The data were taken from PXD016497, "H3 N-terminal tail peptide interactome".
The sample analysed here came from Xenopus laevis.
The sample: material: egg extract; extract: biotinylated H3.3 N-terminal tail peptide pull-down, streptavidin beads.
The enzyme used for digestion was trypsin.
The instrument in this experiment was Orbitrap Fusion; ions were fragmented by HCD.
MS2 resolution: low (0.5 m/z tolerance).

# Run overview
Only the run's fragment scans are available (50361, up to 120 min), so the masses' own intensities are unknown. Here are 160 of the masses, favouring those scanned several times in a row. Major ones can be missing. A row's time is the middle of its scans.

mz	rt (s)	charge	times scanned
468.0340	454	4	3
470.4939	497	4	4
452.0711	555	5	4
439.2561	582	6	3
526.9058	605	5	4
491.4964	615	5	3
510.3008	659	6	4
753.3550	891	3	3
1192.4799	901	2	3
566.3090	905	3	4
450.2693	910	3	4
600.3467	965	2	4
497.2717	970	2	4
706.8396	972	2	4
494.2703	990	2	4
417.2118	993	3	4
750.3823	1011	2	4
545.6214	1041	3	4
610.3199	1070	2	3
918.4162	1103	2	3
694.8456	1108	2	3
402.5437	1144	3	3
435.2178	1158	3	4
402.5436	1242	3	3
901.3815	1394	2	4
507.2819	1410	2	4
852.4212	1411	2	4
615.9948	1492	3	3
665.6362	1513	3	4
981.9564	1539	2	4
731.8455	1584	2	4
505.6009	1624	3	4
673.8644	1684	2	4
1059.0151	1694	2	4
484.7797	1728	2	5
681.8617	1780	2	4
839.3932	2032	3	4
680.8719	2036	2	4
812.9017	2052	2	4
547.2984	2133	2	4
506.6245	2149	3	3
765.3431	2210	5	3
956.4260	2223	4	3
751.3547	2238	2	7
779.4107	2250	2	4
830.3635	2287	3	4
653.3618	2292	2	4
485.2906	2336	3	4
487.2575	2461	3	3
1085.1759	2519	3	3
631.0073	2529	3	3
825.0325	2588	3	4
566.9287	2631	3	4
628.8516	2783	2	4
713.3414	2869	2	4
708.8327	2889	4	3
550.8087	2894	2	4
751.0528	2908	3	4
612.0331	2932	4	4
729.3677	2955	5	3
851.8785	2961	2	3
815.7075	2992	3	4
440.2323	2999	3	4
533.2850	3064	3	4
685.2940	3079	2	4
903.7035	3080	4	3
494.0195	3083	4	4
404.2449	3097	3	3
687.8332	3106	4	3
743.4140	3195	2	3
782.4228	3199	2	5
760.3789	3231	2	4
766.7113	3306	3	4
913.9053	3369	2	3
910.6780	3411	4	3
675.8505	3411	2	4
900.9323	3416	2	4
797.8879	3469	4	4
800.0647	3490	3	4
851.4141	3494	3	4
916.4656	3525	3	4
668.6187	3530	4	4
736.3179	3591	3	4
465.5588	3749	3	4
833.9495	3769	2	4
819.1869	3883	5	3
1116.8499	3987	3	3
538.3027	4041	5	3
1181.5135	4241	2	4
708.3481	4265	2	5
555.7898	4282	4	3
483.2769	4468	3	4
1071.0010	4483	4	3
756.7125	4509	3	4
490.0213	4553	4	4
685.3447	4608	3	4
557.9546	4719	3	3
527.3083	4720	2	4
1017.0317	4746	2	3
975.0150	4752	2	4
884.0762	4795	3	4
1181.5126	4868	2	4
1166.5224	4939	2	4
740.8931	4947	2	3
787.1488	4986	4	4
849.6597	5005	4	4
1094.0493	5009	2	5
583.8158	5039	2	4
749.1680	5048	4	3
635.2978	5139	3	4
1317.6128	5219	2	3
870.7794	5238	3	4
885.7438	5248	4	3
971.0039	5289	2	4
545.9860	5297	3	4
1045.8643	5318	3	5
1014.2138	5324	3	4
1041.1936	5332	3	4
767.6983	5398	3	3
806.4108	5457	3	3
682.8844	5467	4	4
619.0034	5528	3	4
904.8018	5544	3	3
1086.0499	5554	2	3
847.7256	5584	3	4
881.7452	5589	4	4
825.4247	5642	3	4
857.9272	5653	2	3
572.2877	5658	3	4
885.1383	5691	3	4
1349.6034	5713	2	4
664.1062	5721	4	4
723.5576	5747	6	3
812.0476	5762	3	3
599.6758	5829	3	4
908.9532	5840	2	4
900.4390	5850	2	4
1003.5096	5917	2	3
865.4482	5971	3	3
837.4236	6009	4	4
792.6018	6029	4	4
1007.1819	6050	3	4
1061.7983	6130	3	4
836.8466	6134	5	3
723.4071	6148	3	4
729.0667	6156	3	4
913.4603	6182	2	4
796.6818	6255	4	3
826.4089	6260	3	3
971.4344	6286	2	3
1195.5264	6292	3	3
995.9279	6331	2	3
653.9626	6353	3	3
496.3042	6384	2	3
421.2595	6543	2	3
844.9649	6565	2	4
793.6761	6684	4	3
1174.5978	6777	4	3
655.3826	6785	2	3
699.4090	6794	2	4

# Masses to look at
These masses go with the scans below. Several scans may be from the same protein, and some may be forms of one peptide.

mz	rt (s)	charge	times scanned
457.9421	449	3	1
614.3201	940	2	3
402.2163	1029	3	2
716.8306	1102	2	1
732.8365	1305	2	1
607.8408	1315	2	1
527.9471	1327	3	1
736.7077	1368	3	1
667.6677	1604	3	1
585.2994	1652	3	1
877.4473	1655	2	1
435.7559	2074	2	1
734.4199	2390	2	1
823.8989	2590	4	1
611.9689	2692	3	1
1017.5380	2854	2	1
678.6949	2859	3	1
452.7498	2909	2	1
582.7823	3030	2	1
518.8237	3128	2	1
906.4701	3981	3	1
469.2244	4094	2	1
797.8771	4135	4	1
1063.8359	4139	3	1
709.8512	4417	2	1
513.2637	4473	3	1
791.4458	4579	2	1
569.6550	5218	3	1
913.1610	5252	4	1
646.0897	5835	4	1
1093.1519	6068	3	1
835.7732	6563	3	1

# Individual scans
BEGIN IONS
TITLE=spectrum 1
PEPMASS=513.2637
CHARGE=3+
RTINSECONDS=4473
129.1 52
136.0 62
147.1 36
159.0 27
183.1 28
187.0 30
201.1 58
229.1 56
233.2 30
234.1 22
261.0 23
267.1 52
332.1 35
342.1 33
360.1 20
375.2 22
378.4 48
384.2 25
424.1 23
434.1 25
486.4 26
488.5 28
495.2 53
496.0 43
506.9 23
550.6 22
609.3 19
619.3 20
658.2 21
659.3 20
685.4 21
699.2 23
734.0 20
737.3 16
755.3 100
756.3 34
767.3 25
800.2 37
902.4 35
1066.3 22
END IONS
Leading candidate: IDLMYFPYYGKK
Conf.: firm, 99%
Ions assigned:
  147.1 y1 +K
  332.1 y3 +GK
  495.2 y4 +Y
  658.2 y5 +Y
  755.3 y6 +P
  378.4 y6^2
  902.4 y7 +F
  229.1 b2 +ID
  342.1 b3 +L
  129.1 y1-H2O
  201.1 a2
  136.0 imm Y
  756.3 y6 iso1

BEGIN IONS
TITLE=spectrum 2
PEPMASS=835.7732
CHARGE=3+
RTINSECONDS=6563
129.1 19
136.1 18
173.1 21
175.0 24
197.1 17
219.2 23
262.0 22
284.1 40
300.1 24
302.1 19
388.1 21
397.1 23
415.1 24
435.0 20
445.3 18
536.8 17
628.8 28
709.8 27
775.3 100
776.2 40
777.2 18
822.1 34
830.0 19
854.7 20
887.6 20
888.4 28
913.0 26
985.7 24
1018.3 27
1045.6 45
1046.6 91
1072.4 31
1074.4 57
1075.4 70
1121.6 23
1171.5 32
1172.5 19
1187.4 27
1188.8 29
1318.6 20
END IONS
Leading candidate: [+42.0106]-ATSISTQRGQVFIGELPQDFLR
Conf.: firm, 99%
Ions assigned:
  175.0 y1 +R
  435.0 y3 +FL
  775.3 y6 +PQD
  388.1 y6^2
  888.4 y7 +L
  1074.4 y9 +GE
  1045.6 y18^2
  302.1 b3 +[+42.0106]-ATS
  415.1 b4 +I
  1072.4 b10
  536.8 b10^2
  1171.5 b11 +V
  1318.6 b12 +F
  397.1 b4-H2O
  830.0 parent-H2O^3
  776.2 y6 iso1
  1172.5 b11 iso1

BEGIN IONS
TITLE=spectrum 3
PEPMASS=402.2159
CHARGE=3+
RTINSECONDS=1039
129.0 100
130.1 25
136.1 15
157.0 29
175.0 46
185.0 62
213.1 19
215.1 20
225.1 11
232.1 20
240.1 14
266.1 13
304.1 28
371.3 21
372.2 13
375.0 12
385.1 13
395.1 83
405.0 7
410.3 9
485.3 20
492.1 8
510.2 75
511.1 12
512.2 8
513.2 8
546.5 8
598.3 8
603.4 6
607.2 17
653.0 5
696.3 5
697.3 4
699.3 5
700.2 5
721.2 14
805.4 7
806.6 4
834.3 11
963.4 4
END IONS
Leading candidate: IKELGGPDYGR
Conf.: firm, 99%
Ions assigned:
  175.0 y1 +R
  232.1 y2 +G
  395.1 y3 +Y
  510.2 y4 +D
  607.2 y5 +P
  304.1 y5^2
  721.2 y7 +GG
  834.3 y8 +L
  963.4 y9 +E
  546.5 y10^2 +K
  371.3 b3 +IKE
  598.3 b6 +LGG
  157.0 y1-H2O
  215.1 y2-NH3
  492.1 y4-H2O
  225.1 b2-NH3
  136.1 imm Y
  511.1 y4 iso1

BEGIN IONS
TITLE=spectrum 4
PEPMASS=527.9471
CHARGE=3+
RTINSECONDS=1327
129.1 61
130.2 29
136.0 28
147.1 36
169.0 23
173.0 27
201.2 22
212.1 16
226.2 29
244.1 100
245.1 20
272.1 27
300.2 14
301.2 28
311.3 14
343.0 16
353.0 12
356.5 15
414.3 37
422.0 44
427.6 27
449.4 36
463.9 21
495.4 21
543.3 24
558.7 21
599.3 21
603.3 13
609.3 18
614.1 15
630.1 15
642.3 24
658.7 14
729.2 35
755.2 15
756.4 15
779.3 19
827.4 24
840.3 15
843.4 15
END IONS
Leading candidate: AENKGNDPNVSLVPK
Conf.: firm, 98%
Ions assigned:
  147.1 y1 +K
  244.1 y2 +P
  343.0 y3 +V
  543.3 y5 +SL
  272.1 y5^2
  642.3 y6 +V
  756.4 y7 +N
  201.2 b2 +AE
  614.1 b6
  729.2 b7 +D
  129.1 y1-H2O
  173.0 a2

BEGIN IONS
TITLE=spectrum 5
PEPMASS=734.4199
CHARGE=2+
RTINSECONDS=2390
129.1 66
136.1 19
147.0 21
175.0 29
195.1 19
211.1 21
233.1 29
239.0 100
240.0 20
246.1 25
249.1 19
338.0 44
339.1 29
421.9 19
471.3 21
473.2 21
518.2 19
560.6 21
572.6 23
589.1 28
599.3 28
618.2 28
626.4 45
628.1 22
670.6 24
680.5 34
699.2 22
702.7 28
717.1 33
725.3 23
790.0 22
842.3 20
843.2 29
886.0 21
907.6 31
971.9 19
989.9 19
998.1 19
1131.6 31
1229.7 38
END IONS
Leading candidate: THVNYVQPLVAVK
Conf.: good, 90%
Ions assigned:
  147.0 y1 +K
  246.1 y2 +V
  626.4 y6
  1229.7 y11
  239.0 b2 +TH
  338.0 b3 +V
  842.3 b7
  421.9 b7^2
  129.1 y1-H2O
  211.1 a2
  725.3 parent-H2O^2
  136.1 imm Y

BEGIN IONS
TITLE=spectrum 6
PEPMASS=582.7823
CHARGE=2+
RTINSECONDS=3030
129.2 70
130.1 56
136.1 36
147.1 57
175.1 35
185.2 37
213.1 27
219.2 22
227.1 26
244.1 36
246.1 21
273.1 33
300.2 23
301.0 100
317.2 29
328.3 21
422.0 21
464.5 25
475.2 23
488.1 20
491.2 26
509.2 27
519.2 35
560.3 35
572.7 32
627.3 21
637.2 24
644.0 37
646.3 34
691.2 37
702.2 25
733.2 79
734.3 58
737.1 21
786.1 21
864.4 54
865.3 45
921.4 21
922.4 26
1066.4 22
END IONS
Leading candidate: [+42.0106]-SGGGMSSIEAVK
Conf.: firm, 99%
Ions assigned:
  147.1 y1 +K
  246.1 y2 +V
  317.2 y3 +A
  646.3 y6 +SIE
  733.2 y7 +S
  864.4 y8 +M
  921.4 y9 +G
  244.1 b3 +[+42.0106]-SGG
  301.0 b4 +G
  519.2 b6 +MS
  300.2 y3-NH3
  509.2 y11-H2O^2
  273.1 a4
  491.2 a6

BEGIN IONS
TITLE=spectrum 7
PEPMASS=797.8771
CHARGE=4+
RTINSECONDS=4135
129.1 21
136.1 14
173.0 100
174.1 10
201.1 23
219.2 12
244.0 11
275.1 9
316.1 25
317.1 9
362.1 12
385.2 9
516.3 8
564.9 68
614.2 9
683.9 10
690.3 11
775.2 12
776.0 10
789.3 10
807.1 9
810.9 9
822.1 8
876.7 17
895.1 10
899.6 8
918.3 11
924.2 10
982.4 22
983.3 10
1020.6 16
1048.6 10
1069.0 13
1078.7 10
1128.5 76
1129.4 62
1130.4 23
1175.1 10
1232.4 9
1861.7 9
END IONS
Leading candidate: SIDAEYYGYRDEDDGVLVPLEQEQEKK
Conf.: good, 90%
Ions assigned:
  275.1 y2 +KK
  918.3 y7
  1128.5 y9 +PL
  564.9 y9^2
  614.2 y10^2 +V
  201.1 b2 +SI
  316.1 b3 +D
  173.0 a2
  516.3 y8^2 or b5
  789.3 y6 or b13^2
  136.1 imm Y
  1129.4 y9 iso1

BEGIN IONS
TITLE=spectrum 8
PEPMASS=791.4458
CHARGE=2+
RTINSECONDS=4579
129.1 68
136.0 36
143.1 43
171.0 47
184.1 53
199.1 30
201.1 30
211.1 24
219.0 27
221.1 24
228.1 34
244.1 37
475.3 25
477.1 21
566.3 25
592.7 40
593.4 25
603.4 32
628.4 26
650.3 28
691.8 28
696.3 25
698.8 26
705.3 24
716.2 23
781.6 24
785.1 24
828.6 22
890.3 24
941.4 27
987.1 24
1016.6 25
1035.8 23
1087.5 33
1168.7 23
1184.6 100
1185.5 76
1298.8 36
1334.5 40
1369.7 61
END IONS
Leading candidate: AVLNPANADILIETK
Conf.: firm, 99%
Ions assigned:
  603.4 y5
  1016.6 y9
  1087.5 y10 +A
  1184.6 y11 +P
  592.7 y11^2
  1298.8 y12 +N
  650.3 y12^2
  171.0 b2 +AV
  566.3 b6
  129.1 y1-H2O
  143.1 a2
  1185.5 y11 iso1

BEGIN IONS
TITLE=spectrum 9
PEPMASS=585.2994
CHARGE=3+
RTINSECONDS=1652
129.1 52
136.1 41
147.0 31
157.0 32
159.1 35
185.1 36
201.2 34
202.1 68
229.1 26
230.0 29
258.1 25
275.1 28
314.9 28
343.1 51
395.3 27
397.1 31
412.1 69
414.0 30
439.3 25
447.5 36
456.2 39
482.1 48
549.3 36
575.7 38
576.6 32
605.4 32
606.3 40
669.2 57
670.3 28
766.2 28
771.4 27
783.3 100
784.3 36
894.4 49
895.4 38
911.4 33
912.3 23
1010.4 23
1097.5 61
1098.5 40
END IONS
Leading candidate: SNNDLISVQNGSLHQK
Conf.: firm, 99%
Ions assigned:
  147.0 y1 +K
  275.1 y2 +Q
  412.1 y3 +H
  669.2 y6 +GSL
  783.3 y7 +N
  911.4 y8 +Q
  456.2 y8^2
  1010.4 y9 +V
  1097.5 y10 +S
  549.3 y10^2
  202.1 b2 +SN
  258.1 y2-NH3
  766.2 y7-NH3
  414.0 b4-NH3
  670.3 y6 iso1
  784.3 y7 iso1
  912.3 y8 iso1
  1098.5 y10 iso1

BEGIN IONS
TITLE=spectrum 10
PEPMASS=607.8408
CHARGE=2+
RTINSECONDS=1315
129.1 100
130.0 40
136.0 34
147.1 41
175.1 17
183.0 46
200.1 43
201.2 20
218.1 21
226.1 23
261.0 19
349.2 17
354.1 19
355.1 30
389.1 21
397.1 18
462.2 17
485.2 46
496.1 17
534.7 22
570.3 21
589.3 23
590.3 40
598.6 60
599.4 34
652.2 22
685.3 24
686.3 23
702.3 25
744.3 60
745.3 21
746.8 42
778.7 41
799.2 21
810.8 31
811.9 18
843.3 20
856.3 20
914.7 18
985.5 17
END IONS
Leading candidate: QTAAVTASPQLK
Conf.: firm, 99%
Ions assigned:
  147.1 y1 +K
  485.2 y4 +PQL
  744.3 y7 +TAS
  843.3 y8 +V
  914.7 y9 +A
  985.5 y10 +A
  129.1 y1-H2O
  354.1 b4-H2O
  355.1 b4-NH3
  702.3 a8
  598.6 parent-H2O^2
  745.3 y7 iso1

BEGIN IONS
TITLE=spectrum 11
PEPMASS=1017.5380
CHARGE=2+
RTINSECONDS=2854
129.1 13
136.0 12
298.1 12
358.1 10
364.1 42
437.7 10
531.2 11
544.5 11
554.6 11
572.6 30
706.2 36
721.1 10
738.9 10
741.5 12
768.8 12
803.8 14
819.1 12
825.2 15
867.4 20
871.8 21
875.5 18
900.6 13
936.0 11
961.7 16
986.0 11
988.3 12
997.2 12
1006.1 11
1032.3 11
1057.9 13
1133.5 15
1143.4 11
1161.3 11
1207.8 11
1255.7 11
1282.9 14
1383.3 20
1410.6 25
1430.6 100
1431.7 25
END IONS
Leading candidate: no reliable match

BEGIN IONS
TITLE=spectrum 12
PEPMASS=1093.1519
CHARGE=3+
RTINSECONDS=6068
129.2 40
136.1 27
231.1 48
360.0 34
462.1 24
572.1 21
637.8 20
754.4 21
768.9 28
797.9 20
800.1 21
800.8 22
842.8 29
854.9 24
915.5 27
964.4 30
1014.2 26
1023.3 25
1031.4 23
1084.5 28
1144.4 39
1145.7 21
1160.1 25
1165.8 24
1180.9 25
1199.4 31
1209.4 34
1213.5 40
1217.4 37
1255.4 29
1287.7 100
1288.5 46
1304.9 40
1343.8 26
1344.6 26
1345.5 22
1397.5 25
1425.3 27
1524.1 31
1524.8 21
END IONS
Leading candidate: TEDDELGTEELSEEELRQITEEDFYEK picked at isotope +1
Conf.: speculative, 30%
Competing matches: TEDDELGTEELSEEELRQ[+0.9840]ITEEDFYEK [speculative, 25%]; anything else [tentative, 45%]
A deamidated peptide is hard to tell from a heavier isotope of the unmodified one.
Ions assigned for the leading candidate:
  1023.3 y16^2
  1144.4 y18^2 +EL
  1287.7 y21^2 +GTE
  1344.6 y22^2 +L
  1524.1 y25^2 +DDE
  231.1 b2 +TE
  129.2 y1-H2O
  1014.2 y16-H2O^2
  572.1 b5-H2O
  136.1 imm Y

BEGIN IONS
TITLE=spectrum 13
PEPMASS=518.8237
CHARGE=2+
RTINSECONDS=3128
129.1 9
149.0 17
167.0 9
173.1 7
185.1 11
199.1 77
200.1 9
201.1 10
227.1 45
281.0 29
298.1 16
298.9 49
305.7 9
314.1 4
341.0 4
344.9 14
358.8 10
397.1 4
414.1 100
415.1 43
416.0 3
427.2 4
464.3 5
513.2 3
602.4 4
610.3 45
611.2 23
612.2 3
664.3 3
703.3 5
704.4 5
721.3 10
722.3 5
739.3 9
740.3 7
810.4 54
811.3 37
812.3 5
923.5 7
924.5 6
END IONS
Leading candidate: LLAEPVPGIK
Conf.: firm, 99%
Ions assigned:
  414.1 y4
  513.2 y5 +V
  610.3 y6 +P
  305.7 y6^2
  739.3 y7 +E
  810.4 y8 +A
  923.5 y9 +L
  227.1 b2 +LL
  298.1 b3 +A
  427.2 b4 +E
  129.1 y1-H2O
  397.1 y4-NH3
  721.3 y7-H2O
  703.3 b7-NH3
  199.1 a2
  611.2 y6 iso1
  811.3 y8 iso1

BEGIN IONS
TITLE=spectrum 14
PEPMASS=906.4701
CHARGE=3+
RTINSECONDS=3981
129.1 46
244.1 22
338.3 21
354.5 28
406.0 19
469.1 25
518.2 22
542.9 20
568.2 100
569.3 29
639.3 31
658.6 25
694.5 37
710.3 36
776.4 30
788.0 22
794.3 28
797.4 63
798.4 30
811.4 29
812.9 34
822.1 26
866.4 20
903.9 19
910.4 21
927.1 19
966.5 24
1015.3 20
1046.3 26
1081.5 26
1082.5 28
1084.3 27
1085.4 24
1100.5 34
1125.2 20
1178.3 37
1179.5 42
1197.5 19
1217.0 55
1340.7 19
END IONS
Leading candidate: LSHMPPLPLNPNNNPGNLSAAPPAQR
Conf.: firm, 99%
Ions assigned:
  568.2 y5
  639.3 y6 +A
  710.3 y7 +A
  797.4 y8 +S
  910.4 y9 +L
  1081.5 y11 +GN
  866.4 y17^2
  1125.2 y22^2
  469.1 b4
  776.4 b7 +PPL
  1100.5 b10 +PLN
  1197.5 b11 +P
  1082.5 b10-H2O
  1179.5 b11-H2O
  569.3 y5 iso1
  798.4 y8 iso1

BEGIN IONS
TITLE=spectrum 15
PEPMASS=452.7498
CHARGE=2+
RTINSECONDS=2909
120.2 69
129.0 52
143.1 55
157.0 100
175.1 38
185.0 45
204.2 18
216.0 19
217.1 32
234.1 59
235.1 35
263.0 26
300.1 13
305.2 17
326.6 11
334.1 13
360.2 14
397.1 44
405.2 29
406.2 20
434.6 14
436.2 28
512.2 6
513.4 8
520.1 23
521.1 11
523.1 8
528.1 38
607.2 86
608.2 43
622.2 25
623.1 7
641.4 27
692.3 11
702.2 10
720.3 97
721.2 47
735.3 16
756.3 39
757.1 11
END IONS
Leading candidate: ALLSDMVR
Conf.: firm, 99%
Ions assigned:
  175.1 y1 +R
  405.2 y3 +MV
  520.1 y4 +D
  607.2 y5 +S
  720.3 y6 +L
  185.0 b2 +AL
  157.0 a2 or y1-H2O
  702.2 y6-H2O or a7
  608.2 y5 iso1
  721.2 y6 iso1

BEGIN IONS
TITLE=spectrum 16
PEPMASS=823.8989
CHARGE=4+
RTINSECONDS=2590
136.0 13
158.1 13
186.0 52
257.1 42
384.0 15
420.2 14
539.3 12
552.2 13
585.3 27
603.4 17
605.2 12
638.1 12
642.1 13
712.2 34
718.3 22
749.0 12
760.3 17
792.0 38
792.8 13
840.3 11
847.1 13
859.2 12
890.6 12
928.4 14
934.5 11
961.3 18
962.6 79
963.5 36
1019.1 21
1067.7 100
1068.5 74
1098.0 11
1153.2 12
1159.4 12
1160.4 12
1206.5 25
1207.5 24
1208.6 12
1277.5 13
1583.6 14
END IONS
Leading candidate: NAAYGQGGGPDGNPLGGVQPHAAPGNESHPVLEK
Conf.: good, 90%
Ions assigned:
  585.3 y5
  1206.5 y11
  962.6 y19^2
  642.1 y19^3
  1019.1 y20^2 +L
  1067.7 y21^2 +P
  712.2 y21^3
  1153.2 y23^2 +GN
  186.0 b2 +NA
  257.1 b3 +A
  420.2 b4 +Y
  605.2 b6 +GQ
  1159.4 b13
  158.1 a2
  792.0 b18^2 or y15^2
  136.0 imm Y

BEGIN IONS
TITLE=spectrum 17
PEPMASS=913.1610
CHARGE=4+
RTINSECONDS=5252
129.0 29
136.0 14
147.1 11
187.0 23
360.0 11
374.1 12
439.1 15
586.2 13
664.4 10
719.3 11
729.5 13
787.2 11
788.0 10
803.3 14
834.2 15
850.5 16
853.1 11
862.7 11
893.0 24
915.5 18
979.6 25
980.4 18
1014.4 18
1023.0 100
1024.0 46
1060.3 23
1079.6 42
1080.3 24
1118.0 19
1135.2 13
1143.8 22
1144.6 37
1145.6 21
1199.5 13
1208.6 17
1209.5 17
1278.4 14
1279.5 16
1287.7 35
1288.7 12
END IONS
Leading candidate: MNKTEDDELGTEELSEEELRQITEEDFYEK
Conf.: firm, 99%
Ions assigned:
  147.1 y1 +K
  439.1 y3 +YE
  586.2 y4 +F
  1060.3 y8
  729.5 y11^2 +RQI
  850.5 y13^2 +EL
  979.6 y15^2 +EE
  1023.0 y16^2 +S
  1079.6 y17^2 +L
  1143.8 y18^2 +E
  1208.6 y19^2 +E
  1287.7 y21^2 +GT
  374.1 b3 +MNK
  719.3 b6 +TED
  360.0 b6^2
  834.2 b7 +D
  803.3 b14^2
  129.0 y1-H2O
  1135.2 y18-H2O^2
  1199.5 y19-H2O^2
  136.0 imm Y

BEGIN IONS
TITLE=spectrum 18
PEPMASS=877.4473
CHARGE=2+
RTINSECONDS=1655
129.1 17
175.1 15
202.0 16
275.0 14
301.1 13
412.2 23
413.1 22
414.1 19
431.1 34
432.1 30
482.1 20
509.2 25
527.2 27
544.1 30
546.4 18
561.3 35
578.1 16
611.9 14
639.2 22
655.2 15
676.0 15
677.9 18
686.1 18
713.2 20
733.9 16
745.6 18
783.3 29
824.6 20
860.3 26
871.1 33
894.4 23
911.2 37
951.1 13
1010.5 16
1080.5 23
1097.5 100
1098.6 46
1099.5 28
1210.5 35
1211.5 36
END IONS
Same neutral mass as scan 9, at another charge and at about the same time. Shared peaks include that scan's b2, y2, y3, y7, y8, y9 and y10.
Leading candidate: SNNDLISVQNGSLHQK
Conf.: firm, 99%
Ions assigned:
  275.0 y2 +QK
  412.2 y3 +H
  783.3 y7
  911.2 y8 +Q
  1010.5 y9 +V
  1097.5 y10 +S
  1210.5 y11 +I
  202.0 b2 +SN
  431.1 b4 +ND
  544.1 b5 +L
  129.1 y1-H2O
  1080.5 y10-NH3
  527.2 b5-NH3
  639.2 b6-H2O
  1211.5 b12-H2O
  1098.6 y10 iso1

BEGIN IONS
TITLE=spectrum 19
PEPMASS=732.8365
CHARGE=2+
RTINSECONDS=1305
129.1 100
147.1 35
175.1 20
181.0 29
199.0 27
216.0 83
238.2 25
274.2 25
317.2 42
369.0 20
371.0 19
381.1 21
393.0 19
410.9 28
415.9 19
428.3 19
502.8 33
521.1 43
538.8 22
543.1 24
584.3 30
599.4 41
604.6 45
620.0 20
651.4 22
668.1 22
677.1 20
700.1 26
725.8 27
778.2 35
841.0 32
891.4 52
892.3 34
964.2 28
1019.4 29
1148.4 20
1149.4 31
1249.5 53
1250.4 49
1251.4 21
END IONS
Leading candidate: SQTEQLQEEMNK
Conf.: firm, 99%
Ions assigned:
  147.1 y1 +K
  521.1 y4 +EMN
  778.2 y6 +QE
  891.4 y7 +L
  1019.4 y8 +Q
  1148.4 y9 +E
  1249.5 y10 +T
  216.0 b2 +SQ
  317.2 b3 +T
  199.0 b2-NH3
  892.3 y7 iso1
  1250.4 y10 iso1

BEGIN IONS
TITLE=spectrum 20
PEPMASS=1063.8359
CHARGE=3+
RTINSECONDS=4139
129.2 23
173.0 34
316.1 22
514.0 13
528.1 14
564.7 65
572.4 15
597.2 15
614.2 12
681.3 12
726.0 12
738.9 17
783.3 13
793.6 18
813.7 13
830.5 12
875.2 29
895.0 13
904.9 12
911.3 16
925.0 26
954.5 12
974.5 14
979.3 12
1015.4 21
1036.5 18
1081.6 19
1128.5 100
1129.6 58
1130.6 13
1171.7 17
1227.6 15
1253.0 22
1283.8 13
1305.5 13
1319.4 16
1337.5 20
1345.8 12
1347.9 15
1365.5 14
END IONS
Leading candidate: SIDAEYYGYRDEDDGVLVPLEQEQEKK picked at isotope +1
Conf.: tentative, 60%
Competing matches: anything else [tentative, 40%]
Ions assigned:
  1128.5 y9
  564.7 y9^2
  1227.6 y10 +V
  614.2 y10^2
  783.3 y20^3
  1337.5 y22^2 +YY
  316.1 b3 +SID
  875.2 b15^2
  925.0 b16^2 +V
  129.2 y1-H2O
  173.0 a2
  1305.5 a11
  1129.6 y9 iso1

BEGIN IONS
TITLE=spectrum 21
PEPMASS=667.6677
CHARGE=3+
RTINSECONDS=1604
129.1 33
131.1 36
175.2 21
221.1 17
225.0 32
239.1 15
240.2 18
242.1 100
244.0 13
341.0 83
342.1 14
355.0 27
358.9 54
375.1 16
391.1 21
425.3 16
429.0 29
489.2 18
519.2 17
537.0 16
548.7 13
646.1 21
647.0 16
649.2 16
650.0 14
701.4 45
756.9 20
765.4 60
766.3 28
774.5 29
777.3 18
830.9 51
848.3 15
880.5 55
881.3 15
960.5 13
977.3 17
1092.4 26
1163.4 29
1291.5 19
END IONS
Leading candidate: IQVLQQQADEAEEKSER
Conf.: firm, 99%
Ions assigned:
  175.2 y1 +R
  391.1 y3 +SE
  519.2 y4 +K
  777.3 y6 +EE
  848.3 y7 +A
  977.3 y8 +E
  489.2 y8^2
  1092.4 y9 +D
  1163.4 y10 +A
  1291.5 y11 +Q
  646.1 y11^2
  774.5 y13^2 +QQ
  830.9 y14^2 +L
  880.5 y15^2 +V
  242.1 b2 +IQ
  341.0 b3 +V
  701.4 y12-H2O^2
  765.4 y13-H2O^2
  225.0 b2-NH3

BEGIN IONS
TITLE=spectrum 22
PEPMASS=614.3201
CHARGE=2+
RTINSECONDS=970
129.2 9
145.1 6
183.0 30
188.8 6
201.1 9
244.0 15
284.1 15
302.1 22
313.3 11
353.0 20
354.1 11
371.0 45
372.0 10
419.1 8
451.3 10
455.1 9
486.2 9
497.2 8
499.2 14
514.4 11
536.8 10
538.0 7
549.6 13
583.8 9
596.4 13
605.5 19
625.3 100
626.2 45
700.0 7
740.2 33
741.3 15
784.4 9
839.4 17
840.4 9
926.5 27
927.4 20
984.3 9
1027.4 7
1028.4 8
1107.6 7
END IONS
Leading candidate: [+42.0106]-SATSVDPQRPK
Conf.: firm, 99%
Ions assigned:
  244.0 y2 +PK
  625.3 y5 +PQR
  313.3 y5^2
  740.2 y6 +D
  839.4 y7 +V
  926.5 y8 +S
  1027.4 y9 +T
  514.4 y9^2
  201.1 b2 +[+42.0106]-SA
  302.1 b3 +T
  984.3 b9
  129.2 y1-H2O
  183.0 b2-H2O
  284.1 b3-H2O
  371.0 b4-H2O or y6^2
  605.5 parent-H2O^2
  626.2 y5 iso1
  741.3 y6 iso1
  840.4 y7 iso1
  927.4 y8 iso1

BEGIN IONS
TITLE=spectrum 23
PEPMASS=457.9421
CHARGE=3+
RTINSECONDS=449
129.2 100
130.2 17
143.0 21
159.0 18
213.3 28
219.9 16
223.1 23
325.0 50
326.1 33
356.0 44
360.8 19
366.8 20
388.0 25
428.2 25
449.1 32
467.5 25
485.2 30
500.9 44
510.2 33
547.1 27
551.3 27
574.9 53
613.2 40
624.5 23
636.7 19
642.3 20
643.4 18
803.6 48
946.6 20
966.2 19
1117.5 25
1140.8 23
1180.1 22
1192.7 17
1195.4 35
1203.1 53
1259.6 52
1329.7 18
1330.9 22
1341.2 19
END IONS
Leading candidate: not identified

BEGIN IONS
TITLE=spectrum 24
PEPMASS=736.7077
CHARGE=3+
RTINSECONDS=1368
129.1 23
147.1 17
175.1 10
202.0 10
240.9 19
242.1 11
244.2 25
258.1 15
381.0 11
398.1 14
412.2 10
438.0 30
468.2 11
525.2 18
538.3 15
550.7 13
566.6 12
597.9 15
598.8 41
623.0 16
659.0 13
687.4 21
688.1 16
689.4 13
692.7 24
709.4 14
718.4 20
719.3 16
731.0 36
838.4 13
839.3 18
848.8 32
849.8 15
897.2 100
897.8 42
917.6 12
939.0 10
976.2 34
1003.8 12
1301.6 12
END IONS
Leading candidate: QESAPPVSRPPPAGPSQSGYAK
Conf.: good, 90%
Ions assigned:
  147.1 y1 +K
  525.2 y5
  848.8 y17^2
  897.2 y18^2 +P
  598.8 y18^3
  976.2 y20^2 +SA
  258.1 b2 +QE
  709.4 b7
  129.1 y1-H2O
  398.1 b4-H2O
  731.0 parent-H2O^3

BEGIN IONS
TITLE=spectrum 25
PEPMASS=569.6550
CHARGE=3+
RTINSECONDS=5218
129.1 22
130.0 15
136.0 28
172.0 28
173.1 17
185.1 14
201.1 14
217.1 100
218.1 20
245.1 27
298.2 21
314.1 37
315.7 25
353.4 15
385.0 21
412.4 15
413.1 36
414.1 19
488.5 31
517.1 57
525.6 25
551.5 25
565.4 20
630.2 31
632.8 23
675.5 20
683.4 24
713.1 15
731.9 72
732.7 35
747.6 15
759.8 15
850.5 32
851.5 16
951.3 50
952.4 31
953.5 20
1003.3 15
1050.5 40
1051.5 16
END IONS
Leading candidate: MLPTDVVTGYLTLRK
Conf.: firm, 99%
Ions assigned:
  517.1 y4
  630.2 y5 +L
  315.7 y5^2
  850.5 y7 +GY
  951.3 y8 +T
  1050.5 y9 +V
  525.6 y9^2
  632.8 y11^2 +DV
  683.4 y12^2 +T
  731.9 y13^2 +P
  488.5 y13^3
  245.1 b2 +ML
  217.1 a2
  314.1 a3
  136.0 imm Y
  851.5 y7 iso1
  952.4 y8 iso1
  1051.5 y9 iso1

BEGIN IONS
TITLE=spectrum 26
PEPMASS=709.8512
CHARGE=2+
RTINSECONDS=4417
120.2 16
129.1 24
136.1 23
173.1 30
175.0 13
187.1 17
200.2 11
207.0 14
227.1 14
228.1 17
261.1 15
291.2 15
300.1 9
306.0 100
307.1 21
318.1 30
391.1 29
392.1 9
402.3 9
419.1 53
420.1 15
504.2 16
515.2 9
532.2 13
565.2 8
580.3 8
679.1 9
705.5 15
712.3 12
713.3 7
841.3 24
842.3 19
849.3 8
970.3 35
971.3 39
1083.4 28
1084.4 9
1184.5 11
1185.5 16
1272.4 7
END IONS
Leading candidate: FSTIEEFNYIR
Conf.: firm, 99%
Ions assigned:
  175.0 y1 +R
  565.2 y4 +NYI
  712.3 y5 +F
  841.3 y6 +E
  970.3 y7 +E
  1083.4 y8 +I
  1184.5 y9 +T
  318.1 b3-H2O
  207.0 a2
  136.1 imm Y
  1084.4 y8 iso1

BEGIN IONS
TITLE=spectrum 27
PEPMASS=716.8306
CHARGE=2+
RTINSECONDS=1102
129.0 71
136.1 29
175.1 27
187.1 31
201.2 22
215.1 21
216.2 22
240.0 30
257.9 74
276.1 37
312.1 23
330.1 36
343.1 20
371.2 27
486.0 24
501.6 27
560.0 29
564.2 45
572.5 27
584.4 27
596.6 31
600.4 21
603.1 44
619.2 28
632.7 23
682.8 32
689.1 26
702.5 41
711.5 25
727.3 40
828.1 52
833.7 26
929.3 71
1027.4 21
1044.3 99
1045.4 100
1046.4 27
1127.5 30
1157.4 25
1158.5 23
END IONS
Leading candidate: SSTLDTTYSQSSR
Conf.: firm, 99%
Ions assigned:
  564.2 y5
  727.3 y6 +Y
  828.1 y7 +T
  929.3 y8 +T
  1044.3 y9 +D
  1157.4 y10 +L
  276.1 b3 +SST
  1027.4 y9-NH3
  371.2 b4-H2O
  486.0 b5-H2O
  175.1 b2 or y1
  136.1 imm Y
  1158.5 y10 iso1

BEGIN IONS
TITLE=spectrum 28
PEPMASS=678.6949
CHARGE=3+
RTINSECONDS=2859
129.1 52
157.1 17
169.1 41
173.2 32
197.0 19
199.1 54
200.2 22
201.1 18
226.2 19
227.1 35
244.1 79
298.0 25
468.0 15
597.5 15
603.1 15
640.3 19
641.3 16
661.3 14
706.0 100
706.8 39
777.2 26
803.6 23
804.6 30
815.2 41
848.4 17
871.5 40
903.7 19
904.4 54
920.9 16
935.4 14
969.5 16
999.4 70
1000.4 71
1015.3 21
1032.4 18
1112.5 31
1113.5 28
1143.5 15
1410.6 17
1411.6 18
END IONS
Leading candidate: LLAEPVPGIKAEPDENNAR picked at isotope +1
Conf.: firm, 99%
Ions assigned:
  603.1 y5
  815.2 y7 +PD
  1015.3 y9 +AE
  1143.5 y10 +K
  1410.6 y13 +PGI
  706.0 y13^2
  803.6 y15^2 +PV
  904.4 y17^2 +AE
  227.1 b2 +LL
  298.0 b3 +A
  777.2 b8
  920.9 b18-H2O^2
  199.1 a2
  1411.6 y13 iso1

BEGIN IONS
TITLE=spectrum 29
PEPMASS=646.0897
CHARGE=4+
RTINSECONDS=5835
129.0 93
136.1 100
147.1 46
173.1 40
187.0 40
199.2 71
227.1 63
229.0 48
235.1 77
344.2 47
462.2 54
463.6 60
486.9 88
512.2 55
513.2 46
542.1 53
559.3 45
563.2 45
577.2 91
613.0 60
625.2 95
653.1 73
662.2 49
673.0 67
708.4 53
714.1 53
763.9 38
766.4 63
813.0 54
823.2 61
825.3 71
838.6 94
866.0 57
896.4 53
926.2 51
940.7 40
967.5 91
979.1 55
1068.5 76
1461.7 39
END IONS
Leading candidate: SKQPAIPESLADYLTAAYVEMRK
Conf.: firm, 99%
Ions assigned:
  147.1 y1 +K
  563.2 y4 +EMR
  662.2 y5 +V
  825.3 y6 +Y
  896.4 y7 +A
  967.5 y8 +A
  1068.5 y9 +T
  673.0 y11^2 +YL
  766.4 y13^2 +AD
  866.0 y15^2 +SL
  979.1 y17^2 +PE
  653.1 y17^3
  344.2 b3 +SKQ
  512.2 b5 +PA
  625.2 b6 +I
  129.0 y1-H2O
  136.1 imm Y

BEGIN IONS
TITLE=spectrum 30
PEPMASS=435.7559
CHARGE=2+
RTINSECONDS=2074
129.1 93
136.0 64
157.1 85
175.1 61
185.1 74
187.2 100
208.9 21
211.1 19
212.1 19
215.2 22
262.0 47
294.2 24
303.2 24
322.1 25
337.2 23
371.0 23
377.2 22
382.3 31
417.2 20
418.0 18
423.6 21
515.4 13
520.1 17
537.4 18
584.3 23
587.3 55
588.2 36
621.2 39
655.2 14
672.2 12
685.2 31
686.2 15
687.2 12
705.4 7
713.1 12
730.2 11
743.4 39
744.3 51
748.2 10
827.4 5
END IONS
Leading candidate: AIVPLDSR
Conf.: fair, 80%
Competing matches: anything else [speculative, 20%]
Ions assigned:
  175.1 y1 +R
  262.0 y2 +S
  377.2 y3 +D
  587.3 y5 +PL
  294.2 y5^2
  185.1 b2 +AI
  157.1 a2

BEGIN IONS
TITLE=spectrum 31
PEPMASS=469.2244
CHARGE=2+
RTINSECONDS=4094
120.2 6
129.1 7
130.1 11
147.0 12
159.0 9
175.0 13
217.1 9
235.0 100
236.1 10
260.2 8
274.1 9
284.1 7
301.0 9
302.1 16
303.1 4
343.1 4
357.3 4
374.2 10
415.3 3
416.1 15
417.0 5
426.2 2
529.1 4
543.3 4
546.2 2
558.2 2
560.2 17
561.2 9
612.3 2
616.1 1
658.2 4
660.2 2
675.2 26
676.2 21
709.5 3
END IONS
Leading candidate: DFDWNLK
Conf.: firm, 99%
Ions assigned:
  147.0 y1 +K
  260.2 y2 +L
  374.2 y3 +N
  560.2 y4 +W
  675.2 y5 +D
  129.1 y1-H2O
  130.1 y1-NH3
  357.3 y3-NH3
  543.3 y4-NH3
  658.2 y5-NH3
  546.2 b4-H2O
  660.2 b5-H2O
  235.0 a2
  159.0 imm W

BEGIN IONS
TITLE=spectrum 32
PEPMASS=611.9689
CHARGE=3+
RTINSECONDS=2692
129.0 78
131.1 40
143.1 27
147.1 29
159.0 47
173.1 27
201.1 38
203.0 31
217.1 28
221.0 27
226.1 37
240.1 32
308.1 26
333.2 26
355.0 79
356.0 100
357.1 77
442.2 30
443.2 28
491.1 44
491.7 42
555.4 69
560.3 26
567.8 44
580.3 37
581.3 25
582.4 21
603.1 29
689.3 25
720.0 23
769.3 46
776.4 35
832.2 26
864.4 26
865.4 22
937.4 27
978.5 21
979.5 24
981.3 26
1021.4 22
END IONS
Leading candidate: AVHSYNPKDFDWNLK
Conf.: firm, 99%
Ions assigned:
  147.1 y1 +K
  560.3 y4 +WNL
  937.4 y7 +DFD
  356.0 y8^3 +K
  832.2 y13^2
  555.4 y13^3
  308.1 b3 +AVH
  769.3 b7
  580.3 b10^2 +KDF
  129.0 y1-H2O
  143.1 a2
  159.0 imm W

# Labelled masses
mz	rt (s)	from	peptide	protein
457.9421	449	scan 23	unknown	-
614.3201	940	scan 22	[+42.0106]-SATSVDPQRPK	ythdf1.S
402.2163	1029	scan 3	IKELGGPDYGR	isy1.L
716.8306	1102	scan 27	SSTLDTTYSQSSR	cgn
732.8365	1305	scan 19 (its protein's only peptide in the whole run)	SQTEQLQEEMNK	orc3l (rests on one peptide)
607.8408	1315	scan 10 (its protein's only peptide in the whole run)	QTAAVTASPQLK	topbp1-A (or a close relative) (rests on one peptide)
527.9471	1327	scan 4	AENKGNDPNVSLVPK	prrc2a.L
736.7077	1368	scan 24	QESAPPVSRPPPAGPSQSGYAK	prrc2a.L
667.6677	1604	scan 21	IQVLQQQADEAEEKSER	tpm3.S
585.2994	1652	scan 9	SNNDLISVQNGSLHQK	ythdf1.S
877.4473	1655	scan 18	SNNDLISVQNGSLHQK	ythdf1.S
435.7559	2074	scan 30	AIVPLDSR (uncertain)	Transcription elongation regulator 1 (A0A8J1MTI0), if the peptide is right
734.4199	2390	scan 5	THVNYVQPLVAVK	atp1b3.L
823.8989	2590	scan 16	NAAYGQGGGPDGNPLGGVQPHAAPGNESHPVLEK	ythdf1.S
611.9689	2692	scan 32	AVHSYNPKDFDWNLK	ythdf1.S
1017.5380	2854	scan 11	unknown	-
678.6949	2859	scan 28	LLAEPVPGIKAEPDENNAR picked at isotope +1	UBC core domain-containing protein (A0A974DBC4)
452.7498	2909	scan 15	ALLSDMVR	Transcription elongation regulator 1 (A0A8J1MTI0)
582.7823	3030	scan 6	[+42.0106]-SGGGMSSIEAVK	tpm3.S
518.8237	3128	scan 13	LLAEPVPGIK	UBC core domain-containing protein (A0A974DBC4)
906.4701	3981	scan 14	LSHMPPLPLNPNNNPGNLSAAPPAQR	bcl9.S
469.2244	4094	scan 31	DFDWNLK	ythdf1.S
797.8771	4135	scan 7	SIDAEYYGYRDEDDGVLVPLEQEQEKK	isy1.L
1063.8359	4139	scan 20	SIDAEYYGYRDEDDGVLVPLEQEQEKK picked at isotope +1 (uncertain)	isy1.L, if the peptide is right
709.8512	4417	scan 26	FSTIEEFNYIR	ino80c.S
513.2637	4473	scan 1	IDLMYFPYYGKK	atp1b3.L
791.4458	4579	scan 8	AVLNPANADILIETK	Inositol 1,4,5-trisphosphate receptor (A0A8J1MY62)
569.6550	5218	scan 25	MLPTDVVTGYLTLRK	ino80c.S
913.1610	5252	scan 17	MNKTEDDELGTEELSEEELRQITEEDFYEK	mcm7-b
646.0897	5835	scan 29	SKQPAIPESLADYLTAAYVEMRK	mcm7-b
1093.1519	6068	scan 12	TEDDELGTEELSEEELRQITEEDFYEK picked at isotope +1 (only a guess)	mcm7-b, if the peptide is right
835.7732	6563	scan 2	[+42.0106]-ATSISTQRGQVFIGELPQDFLR	tollip-a (or a close relative)

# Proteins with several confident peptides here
- Scans 1 and 5: 2 peptides of Sodium/potassium-transporting ATPase subunit beta (atp1b3.L, Q7ZWT4). These scans cover residues 209-233 of its 277 residues.
- Scans 3 and 7: 2 peptides of Pre-mRNA-splicing factor ISY1 homolog (isy1.L, Q6GQ78). These scans cover residues 91-101 and 154-180 of its 284 residues. Scan 20 may belong here too.
- Scans 4 and 24: 2 peptides of Proline rich coiled-coil 2A L homeolog isoform X1 (prrc2a.L, A0A8J1LGP5). These scans cover residues 67-81 and 578-599 of its 2031 residues.
- Scans 6 and 21: 2 peptides of Uncharacterized protein LOC398952 isoform X2 (tpm3.S, A0A8J1LKM4). These scans cover residues 2-13 and 16-32 of its 271 residues.
- Scans 9, 16, 18, 22, 31 and 32: 5 peptides of YTH domain-containing family protein (ythdf1.S, A0A974BTF5). These scans cover residues 2-12, 24-39, 357-390 and 393-407 of its 579 residues.
- Scans 13 and 28: 2 peptides of UBC core domain-containing protein (XELAEV_18021232mg, A0A974DBC4). These scans cover residues 15-33 of its 152 residues.
- Scans 17 and 29: 2 peptides of DNA replication licensing factor mcm7-B (mcm7-b, Q7ZXB1). These scans cover residues 305-334 and 567-589 of its 720 residues. Scan 12 may belong here too.
- Scans 25 and 26: 2 peptides of INO80 complex subunit C isoform X1 (ino80c.S, A0A8J1L1W8). These scans cover residues 138-163 of its 169 residues.